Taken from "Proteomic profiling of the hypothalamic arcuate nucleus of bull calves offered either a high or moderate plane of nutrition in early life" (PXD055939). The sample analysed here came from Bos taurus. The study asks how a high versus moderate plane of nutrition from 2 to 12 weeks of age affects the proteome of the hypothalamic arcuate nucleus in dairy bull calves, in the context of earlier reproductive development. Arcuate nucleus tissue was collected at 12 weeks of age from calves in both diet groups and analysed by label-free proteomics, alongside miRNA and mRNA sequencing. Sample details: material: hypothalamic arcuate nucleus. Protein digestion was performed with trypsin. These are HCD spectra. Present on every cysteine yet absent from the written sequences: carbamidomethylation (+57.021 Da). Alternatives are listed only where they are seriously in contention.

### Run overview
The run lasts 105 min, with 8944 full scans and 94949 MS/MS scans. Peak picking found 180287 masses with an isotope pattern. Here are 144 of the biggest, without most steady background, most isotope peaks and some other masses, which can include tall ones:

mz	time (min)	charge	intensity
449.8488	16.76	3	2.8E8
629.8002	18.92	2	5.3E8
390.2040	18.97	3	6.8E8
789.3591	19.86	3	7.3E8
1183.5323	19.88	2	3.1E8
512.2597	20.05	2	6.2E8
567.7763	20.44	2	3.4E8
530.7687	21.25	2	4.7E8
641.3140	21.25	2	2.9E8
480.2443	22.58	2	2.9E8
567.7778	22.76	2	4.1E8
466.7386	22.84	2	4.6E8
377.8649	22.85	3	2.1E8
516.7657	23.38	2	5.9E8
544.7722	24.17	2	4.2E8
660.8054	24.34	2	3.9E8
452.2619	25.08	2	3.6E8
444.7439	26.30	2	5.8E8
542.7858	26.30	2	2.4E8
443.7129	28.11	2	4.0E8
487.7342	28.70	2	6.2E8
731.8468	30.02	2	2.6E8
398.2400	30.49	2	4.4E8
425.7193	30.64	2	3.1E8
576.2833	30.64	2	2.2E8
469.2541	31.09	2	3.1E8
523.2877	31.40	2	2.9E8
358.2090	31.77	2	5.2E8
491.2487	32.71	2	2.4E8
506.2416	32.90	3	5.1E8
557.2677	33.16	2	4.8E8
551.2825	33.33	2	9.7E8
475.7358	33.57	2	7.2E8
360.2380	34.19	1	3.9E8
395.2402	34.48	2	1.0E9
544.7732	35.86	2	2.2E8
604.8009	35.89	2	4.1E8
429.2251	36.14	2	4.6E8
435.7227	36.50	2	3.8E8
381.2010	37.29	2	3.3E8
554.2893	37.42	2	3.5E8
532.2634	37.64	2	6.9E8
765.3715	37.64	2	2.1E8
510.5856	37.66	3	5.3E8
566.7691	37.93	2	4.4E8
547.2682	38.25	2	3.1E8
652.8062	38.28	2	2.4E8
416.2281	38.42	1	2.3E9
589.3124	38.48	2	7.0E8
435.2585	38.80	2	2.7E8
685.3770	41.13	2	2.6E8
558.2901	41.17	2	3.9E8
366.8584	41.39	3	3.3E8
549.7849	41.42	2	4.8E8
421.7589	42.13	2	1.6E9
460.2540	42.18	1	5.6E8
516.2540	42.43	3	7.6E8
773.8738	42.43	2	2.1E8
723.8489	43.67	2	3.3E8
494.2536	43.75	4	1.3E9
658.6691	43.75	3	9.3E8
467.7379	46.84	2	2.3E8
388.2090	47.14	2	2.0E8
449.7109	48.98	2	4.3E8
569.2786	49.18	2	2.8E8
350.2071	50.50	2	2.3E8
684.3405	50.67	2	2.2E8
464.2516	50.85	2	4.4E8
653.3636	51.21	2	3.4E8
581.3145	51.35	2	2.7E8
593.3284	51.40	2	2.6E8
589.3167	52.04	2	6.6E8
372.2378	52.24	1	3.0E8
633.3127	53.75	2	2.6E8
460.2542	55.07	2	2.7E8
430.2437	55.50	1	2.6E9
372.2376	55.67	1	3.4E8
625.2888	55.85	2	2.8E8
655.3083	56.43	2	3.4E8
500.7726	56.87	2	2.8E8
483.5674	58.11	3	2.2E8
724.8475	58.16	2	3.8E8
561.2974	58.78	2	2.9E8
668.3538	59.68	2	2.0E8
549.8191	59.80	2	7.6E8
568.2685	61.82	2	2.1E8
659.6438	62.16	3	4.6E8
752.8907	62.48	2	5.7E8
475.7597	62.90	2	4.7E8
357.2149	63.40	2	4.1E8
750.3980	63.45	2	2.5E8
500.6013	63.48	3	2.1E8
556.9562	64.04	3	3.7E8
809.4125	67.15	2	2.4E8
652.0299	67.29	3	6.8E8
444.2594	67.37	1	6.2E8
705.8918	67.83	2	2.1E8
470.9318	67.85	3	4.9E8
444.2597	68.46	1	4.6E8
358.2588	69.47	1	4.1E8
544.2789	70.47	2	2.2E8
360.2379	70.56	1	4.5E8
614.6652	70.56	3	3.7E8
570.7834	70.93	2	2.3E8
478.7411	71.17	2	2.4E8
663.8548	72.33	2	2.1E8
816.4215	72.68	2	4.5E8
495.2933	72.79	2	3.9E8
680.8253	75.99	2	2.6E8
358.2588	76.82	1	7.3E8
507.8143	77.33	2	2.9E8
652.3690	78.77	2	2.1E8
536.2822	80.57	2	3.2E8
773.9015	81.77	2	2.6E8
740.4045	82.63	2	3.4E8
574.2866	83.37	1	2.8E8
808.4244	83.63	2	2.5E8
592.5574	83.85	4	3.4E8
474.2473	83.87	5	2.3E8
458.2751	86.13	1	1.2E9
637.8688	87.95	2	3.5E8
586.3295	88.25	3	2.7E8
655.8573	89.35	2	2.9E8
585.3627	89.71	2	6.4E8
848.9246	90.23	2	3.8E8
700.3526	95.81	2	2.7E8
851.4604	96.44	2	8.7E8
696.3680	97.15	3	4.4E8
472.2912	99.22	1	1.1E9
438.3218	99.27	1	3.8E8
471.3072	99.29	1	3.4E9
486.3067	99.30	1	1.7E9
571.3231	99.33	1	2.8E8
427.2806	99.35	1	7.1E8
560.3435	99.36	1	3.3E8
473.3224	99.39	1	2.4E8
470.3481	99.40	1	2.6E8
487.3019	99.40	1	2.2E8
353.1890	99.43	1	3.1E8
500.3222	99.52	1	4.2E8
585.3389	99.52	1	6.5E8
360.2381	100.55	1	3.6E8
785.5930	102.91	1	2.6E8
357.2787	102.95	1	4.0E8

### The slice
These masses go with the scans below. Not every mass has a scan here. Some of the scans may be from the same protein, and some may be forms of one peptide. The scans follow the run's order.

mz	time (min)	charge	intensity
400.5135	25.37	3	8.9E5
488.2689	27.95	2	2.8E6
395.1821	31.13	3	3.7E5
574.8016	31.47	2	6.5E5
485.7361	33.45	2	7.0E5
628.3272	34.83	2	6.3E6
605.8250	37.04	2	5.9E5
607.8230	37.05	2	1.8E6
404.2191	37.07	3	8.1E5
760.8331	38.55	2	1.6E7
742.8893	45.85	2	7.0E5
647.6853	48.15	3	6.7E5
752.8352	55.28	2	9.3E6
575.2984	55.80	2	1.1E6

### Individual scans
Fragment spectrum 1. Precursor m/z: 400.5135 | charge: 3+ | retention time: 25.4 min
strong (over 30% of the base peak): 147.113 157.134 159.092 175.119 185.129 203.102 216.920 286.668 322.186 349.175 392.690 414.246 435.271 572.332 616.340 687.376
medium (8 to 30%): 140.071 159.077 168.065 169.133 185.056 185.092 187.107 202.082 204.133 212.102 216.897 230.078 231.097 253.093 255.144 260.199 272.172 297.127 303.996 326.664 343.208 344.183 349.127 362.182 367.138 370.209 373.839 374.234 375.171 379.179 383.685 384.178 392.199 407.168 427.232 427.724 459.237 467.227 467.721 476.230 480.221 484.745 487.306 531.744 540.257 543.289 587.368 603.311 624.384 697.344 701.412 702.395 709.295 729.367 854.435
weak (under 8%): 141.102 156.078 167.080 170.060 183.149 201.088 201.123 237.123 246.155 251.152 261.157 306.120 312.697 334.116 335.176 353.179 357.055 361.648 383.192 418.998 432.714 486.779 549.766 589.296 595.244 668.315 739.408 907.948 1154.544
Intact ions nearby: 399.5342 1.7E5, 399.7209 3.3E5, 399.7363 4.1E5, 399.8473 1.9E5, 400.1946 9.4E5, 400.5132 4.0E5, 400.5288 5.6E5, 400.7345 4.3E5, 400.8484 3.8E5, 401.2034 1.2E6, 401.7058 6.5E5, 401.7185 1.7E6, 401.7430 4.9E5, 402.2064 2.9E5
Putative peptide: M(+15.99)ADHWEAAPR
Posterior probability: 90%
Other contenders: none found
What each peak is:
y1	175.119
y2	272.172
y3	343.208
y4	414.246
y5	543.289
y6	729.367
y2-17	255.144
b4-64	407.168
prec-64^3+	379.179
imm. W	159.092

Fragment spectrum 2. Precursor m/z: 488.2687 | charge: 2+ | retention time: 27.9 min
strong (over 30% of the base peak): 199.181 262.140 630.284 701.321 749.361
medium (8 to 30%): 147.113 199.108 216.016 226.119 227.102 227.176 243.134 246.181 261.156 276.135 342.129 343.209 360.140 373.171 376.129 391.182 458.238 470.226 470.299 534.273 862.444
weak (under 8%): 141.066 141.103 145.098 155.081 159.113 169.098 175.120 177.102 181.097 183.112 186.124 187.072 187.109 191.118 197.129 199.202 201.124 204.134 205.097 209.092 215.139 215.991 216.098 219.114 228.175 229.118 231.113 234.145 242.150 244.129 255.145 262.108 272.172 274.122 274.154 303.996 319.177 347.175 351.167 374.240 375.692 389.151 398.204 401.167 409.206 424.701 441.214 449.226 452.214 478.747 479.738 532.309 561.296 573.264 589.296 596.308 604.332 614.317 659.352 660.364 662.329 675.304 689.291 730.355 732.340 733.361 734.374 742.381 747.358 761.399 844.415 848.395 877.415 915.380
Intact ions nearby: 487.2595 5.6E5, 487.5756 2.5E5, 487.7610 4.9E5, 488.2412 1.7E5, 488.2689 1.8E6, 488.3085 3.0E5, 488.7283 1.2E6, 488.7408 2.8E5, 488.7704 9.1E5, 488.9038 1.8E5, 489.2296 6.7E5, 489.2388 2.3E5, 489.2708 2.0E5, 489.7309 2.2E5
Putative peptide: IISQCLNK
Posterior probability: 99%
Other contenders: none found
What each peak is:
y1	147.113
y2	261.156
y3	374.240
y4	534.273
y5	662.329
y6	749.361
y7	862.444
b2	227.176
y2-17	244.129
y6-17	732.340
a2	199.181
int(SQC)	376.129

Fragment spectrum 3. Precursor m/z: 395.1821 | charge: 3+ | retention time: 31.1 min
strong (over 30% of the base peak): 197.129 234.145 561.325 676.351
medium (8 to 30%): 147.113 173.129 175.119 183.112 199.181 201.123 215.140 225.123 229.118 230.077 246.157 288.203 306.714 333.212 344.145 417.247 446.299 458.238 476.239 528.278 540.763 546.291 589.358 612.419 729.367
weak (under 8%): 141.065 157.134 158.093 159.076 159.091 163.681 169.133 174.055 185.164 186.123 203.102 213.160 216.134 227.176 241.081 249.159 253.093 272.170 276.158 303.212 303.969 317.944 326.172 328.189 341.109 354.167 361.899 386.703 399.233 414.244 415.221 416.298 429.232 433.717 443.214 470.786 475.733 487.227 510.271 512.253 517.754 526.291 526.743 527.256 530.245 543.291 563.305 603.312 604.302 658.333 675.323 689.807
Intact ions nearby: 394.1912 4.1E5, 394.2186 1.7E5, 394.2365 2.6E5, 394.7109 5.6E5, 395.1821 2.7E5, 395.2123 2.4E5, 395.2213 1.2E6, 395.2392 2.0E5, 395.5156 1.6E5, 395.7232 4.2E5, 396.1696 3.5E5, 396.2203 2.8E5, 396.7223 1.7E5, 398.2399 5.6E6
Relative to scan 1, the neutral mass is about 15.99 Da lighter. The peaks in common include scan 1's y1, y2, y4, y5 and y6.
Putative peptide: MADHWEAAPR
Posterior probability: 90%
Other contenders: none found
What each peak is:
y1	175.119
y2	272.170
y4	414.244
y5	543.291
y6	729.367
y7^2+	433.717
y9^2+	526.743
y1-17	158.093
y9-18^2+	517.754
imm. W	159.091

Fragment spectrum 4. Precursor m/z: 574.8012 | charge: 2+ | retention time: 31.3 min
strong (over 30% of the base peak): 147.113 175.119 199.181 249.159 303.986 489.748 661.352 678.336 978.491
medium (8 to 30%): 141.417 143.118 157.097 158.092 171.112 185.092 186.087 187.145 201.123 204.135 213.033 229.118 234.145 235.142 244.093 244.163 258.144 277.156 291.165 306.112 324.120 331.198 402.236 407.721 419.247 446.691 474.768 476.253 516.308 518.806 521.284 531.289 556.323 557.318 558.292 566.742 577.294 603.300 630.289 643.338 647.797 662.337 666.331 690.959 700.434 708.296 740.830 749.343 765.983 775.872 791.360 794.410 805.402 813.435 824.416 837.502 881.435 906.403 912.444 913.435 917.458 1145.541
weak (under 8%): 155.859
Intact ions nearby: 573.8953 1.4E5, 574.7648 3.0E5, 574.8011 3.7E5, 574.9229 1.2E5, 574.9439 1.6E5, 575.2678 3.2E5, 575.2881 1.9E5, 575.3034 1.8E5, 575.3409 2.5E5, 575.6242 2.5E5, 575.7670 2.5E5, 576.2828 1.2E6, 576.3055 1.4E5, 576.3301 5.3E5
Putative peptide: AVPSQSTFPSK
Posterior probability: 99%
Other contenders: none found
What each peak is:
y1	147.113
y2	234.145
y3	331.198
y7	794.410
y8	881.435
y9	978.491
y9^2+	489.748
b2	171.112
a2	143.118

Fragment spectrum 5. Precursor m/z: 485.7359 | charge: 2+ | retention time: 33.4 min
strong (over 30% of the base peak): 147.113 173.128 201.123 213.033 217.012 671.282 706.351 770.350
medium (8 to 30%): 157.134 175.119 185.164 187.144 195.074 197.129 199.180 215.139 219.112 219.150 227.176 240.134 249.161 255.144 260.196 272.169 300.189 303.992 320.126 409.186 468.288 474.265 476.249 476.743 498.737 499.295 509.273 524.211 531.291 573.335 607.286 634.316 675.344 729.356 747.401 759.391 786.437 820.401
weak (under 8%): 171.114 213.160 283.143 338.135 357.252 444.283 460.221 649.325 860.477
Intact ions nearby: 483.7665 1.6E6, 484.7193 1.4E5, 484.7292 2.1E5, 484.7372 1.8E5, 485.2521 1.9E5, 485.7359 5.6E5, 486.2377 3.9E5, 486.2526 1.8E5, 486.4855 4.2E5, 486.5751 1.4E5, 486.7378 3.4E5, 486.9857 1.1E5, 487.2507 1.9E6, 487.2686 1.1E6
Putative peptide: TVVFDSM(+15.99)R
Posterior probability: 99%
Other contenders: none found
What each peak is:
y1	175.119
y3	409.186
y4	524.211
y5	671.282
y6	770.350
b2	201.123
b3	300.189
b6	649.325
y5-64	607.286
y6-64	706.351
a2	173.128

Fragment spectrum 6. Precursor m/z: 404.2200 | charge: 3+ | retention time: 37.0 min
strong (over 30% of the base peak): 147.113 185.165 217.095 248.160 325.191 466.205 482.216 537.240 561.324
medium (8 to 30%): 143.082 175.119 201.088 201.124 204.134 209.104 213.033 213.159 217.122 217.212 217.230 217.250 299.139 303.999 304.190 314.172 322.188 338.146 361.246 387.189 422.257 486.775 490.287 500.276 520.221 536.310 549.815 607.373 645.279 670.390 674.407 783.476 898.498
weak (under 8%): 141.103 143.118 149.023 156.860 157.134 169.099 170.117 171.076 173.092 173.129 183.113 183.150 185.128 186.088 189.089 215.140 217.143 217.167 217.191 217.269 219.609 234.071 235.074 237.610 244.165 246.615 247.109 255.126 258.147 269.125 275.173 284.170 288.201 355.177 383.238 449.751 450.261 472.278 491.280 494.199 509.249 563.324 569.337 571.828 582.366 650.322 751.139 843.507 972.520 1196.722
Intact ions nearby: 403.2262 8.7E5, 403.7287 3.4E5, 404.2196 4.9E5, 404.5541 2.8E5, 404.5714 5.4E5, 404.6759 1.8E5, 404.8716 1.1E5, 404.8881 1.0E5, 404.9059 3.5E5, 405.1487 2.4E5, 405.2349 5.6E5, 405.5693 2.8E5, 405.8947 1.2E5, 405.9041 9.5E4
Putative peptide: AHEQALAELTK
Posterior probability: 99%
Other contenders: none found
What each peak is:
y1	147.113
y2	248.160
y3	361.246
y4	490.287
y5	561.324
y6	674.407
b2	209.104
b3	338.146
b4	466.205
b5	537.240
b5^2+	269.125
b6	650.322
y4-18	472.278
a5	509.249
int(LAE)	314.172

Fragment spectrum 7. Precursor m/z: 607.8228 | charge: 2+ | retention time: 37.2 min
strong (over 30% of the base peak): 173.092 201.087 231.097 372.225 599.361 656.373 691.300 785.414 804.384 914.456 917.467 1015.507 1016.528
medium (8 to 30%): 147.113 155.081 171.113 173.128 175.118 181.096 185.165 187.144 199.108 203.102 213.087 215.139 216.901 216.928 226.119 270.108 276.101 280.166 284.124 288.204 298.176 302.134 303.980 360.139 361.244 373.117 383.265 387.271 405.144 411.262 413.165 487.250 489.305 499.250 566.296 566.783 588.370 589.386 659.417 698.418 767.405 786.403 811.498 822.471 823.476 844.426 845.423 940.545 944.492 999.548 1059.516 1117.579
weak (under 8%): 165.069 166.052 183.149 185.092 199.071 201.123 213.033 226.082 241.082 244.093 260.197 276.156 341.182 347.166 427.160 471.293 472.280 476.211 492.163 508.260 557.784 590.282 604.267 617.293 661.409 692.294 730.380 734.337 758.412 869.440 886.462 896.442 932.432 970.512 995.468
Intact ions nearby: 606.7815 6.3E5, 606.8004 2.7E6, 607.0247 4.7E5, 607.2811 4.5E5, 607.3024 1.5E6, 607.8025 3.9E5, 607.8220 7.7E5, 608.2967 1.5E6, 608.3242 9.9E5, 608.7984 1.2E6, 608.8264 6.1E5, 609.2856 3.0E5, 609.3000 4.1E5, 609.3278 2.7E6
Putative peptide: PTVIISQEGDR
Posterior probability: 99%
Other contenders: none found
What each peak is:
y1	175.118
y3	347.166
y4	476.211
y5	604.267
y6	691.300
y7	804.384
y8	917.467
y9	1016.528
y10	1117.579
b2	199.108
b3	298.176
b4	411.262
b2-18	181.096
b3-18	280.166
a2	171.113
a4	383.265

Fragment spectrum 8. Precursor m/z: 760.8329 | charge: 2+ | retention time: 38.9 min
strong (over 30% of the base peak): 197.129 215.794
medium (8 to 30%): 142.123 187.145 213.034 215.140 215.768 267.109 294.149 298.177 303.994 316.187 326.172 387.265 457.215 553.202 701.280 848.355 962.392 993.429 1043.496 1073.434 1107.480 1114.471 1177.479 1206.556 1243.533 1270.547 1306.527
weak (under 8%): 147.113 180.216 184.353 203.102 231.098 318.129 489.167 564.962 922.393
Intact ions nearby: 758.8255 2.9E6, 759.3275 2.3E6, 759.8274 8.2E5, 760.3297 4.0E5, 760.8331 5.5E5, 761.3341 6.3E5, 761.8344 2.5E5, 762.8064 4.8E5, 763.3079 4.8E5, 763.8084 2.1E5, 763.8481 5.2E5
Putative peptide: LTESQNFDEYM(+15.99)K
Posterior probability: 99%
Other contenders: none found
What each peak is:
y1	147.113
y2	294.149
y3	457.215
y5	701.280
y6	848.355
y7	962.392
y9	1177.479
y10	1306.527
b2	215.140
y8-17	1073.434
b2-18	197.129
b3-18	326.172
a2	187.145
a3	316.187
int(TE-28)	203.102
int(TE)	231.098
int(TES)	318.129

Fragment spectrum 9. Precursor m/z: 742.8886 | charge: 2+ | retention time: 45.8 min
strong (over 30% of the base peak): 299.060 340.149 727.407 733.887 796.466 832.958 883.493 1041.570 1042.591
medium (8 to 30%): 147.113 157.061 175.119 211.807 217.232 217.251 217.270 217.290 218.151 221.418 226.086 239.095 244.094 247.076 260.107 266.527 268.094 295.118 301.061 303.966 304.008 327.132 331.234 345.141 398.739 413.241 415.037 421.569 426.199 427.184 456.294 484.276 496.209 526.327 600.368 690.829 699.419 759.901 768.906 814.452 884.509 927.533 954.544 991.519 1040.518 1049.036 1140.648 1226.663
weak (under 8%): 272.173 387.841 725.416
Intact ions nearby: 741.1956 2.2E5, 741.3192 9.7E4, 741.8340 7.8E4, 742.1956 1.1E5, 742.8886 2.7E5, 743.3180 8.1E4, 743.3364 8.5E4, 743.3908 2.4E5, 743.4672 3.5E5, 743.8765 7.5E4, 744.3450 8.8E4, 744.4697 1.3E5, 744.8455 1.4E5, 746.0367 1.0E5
Putative peptide: QDTVSASPGSVPLAR
Posterior probability: 99%
Other contenders: none found
What each peak is:
y1	175.119
y4	456.294
y7	699.419
y8	796.466
y8^2+	398.739
y9	883.493
y10	954.544
y11	1041.570
y12	1140.648
b2	244.094
b3	345.141
b2-18	226.086
b3-18	327.132
b4-18	426.199
b4-17	427.184
prec-18^2+	733.887

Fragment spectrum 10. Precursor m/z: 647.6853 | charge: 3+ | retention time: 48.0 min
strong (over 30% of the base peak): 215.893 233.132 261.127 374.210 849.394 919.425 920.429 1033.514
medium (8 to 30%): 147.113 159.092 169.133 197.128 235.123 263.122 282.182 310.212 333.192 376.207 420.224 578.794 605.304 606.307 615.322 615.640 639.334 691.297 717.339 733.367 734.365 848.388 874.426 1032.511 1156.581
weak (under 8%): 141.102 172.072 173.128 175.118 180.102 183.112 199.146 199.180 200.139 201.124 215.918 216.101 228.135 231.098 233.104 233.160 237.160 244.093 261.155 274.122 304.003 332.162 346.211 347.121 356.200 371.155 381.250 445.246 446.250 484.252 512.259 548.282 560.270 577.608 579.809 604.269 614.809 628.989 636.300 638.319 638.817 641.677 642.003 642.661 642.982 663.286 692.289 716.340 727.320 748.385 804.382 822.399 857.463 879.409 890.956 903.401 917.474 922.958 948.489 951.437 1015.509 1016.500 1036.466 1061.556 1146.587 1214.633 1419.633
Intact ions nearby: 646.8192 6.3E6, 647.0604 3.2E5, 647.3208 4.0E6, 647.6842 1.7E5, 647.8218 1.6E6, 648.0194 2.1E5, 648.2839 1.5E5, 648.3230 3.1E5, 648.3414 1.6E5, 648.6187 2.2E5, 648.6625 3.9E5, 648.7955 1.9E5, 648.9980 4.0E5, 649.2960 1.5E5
Compared with scan 7, the neutral mass is about 726.40 Da heavier. Recurring here: scan 7's y1, y5, y6, y7 and y8.
Putative peptide: QVGNVTKPTVIISQEGDR
Posterior probability: 90%
Other contenders: none found
What each peak is:
y1	175.118
y5	604.269
y6	691.297
y7	804.382
y8	917.474
y11	1214.633
y16^2+	857.463
b2	228.135
a2	200.139
prec-18^3+	641.677
prec-17^3+	642.003
Probably mixed in: M(+15.99)LLADQGQSWK/2 at m/z 646.82, with y1 147.113, b2 261.127, y2 333.192, b3 374.210, y3 420.224, b4 445.246, y4 548.282, y5 605.304, y6 733.367, y7 848.388, y8 919.425, y9 1032.511

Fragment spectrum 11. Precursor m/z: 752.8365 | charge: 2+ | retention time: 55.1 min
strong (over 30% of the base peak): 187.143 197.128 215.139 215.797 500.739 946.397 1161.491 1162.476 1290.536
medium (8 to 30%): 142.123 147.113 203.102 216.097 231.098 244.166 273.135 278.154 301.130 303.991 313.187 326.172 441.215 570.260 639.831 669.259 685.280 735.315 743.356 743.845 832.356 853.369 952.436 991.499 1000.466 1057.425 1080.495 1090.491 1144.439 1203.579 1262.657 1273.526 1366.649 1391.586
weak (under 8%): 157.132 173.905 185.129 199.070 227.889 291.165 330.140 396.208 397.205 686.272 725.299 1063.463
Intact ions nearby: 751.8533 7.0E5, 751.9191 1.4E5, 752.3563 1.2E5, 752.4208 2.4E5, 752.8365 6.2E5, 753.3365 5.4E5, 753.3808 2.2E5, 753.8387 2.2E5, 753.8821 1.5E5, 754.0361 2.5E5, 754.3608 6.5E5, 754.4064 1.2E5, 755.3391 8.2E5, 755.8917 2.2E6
Against scan 8, the neutral mass is about 15.99 Da lighter. Shared peaks include that scan's b2 and y1. Moved by the same mass: that scan's y2 to 278.154, y3 to 441.215, y5 to 685.280, y6 to 832.356, y7 to 946.397.
Putative peptide: LTESQNFDEYMK
Posterior probability: 99%
Other contenders: none found
What each peak is:
y1	147.113
y2	278.154
y3	441.215
y4	570.260
y5	685.280
y6	832.356
y7	946.397
y9	1161.491
y10	1290.536
y11	1391.586
b2	215.139
y8-17	1057.425
b2-18	197.128
b3-18	326.172
a2	187.143
int(TE-28)	203.102
int(SQ)	216.097
int(TE)	231.098
int(SQN)	330.140

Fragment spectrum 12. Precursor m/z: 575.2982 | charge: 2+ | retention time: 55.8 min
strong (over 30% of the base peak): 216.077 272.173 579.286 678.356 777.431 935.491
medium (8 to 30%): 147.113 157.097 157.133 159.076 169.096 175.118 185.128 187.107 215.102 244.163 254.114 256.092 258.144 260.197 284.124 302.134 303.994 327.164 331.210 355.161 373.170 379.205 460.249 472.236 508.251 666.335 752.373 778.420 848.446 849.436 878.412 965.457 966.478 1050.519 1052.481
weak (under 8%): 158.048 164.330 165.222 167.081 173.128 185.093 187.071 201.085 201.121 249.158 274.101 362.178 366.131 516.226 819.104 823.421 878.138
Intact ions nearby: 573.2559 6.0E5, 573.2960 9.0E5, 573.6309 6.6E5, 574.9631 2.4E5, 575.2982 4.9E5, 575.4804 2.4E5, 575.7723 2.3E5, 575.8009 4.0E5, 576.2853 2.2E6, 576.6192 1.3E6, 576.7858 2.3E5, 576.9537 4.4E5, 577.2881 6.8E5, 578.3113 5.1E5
Putative peptide: VDSAVVAEFGR
Posterior probability: 99%
Other contenders: none found
What each peak is:
y1	175.118
y3	379.205
y4	508.251
y5	579.286
y6	678.356
y7	777.431
y9	935.491
y10	1050.519
b2	215.102
b3	302.134
b4	373.170
b5	472.236
y3-17	362.178
b3-18	284.124
b4-18	355.161
a2	187.107
int(SA)	159.076
int(AE)	201.085
int(DSA-18)	256.092
int(SAV)	258.144
int(DSA)	274.101

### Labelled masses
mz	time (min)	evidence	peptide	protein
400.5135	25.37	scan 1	M(+15.99)ADHWEAAPR	YLPM1
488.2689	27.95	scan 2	IISQCLNK	NDUFS2
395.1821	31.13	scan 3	MADHWEAAPR	YLPM1
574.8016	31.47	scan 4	AVPSQSTFPSK	YLPM1
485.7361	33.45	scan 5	TVVFDSM(+15.99)R	SKIC2
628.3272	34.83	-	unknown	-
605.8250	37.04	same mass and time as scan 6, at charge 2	AHEQALAELTK	SKIC2
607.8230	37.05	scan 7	PTVIISQEGDR	FABP7
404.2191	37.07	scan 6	AHEQALAELTK	SKIC2
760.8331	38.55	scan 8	LTESQNFDEYM(+15.99)K	FABP7
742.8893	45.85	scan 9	QDTVSASPGSVPLAR	SKIC2
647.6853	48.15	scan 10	QVGNVTKPTVIISQEGDR	FABP7
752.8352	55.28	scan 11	LTESQNFDEYMK	FABP7
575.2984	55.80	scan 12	VDSAVVAEFGR	COMMD2

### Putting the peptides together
- Scans 1, 3 and 4: 2 peptides of YLP motif-containing protein 1 (YLPM1, E1BGC5). These scans cover residues 950-960 and 1982-1991 of its 2145 residues.
- Scans 5, 6 and 9: 3 peptides of SKI2 subunit of superkiller complex (SKIC2, A0ABI0P467). These scans cover residues 239-253, 675-682 and 781-791 of its 1246 residues.
- Scans 7, 8, 10 and 11: 3 peptides of Fatty acid-binding protein, brain (FABP7, Q09139). These scans cover residues 11-22 and 32-49 of its 132 residues.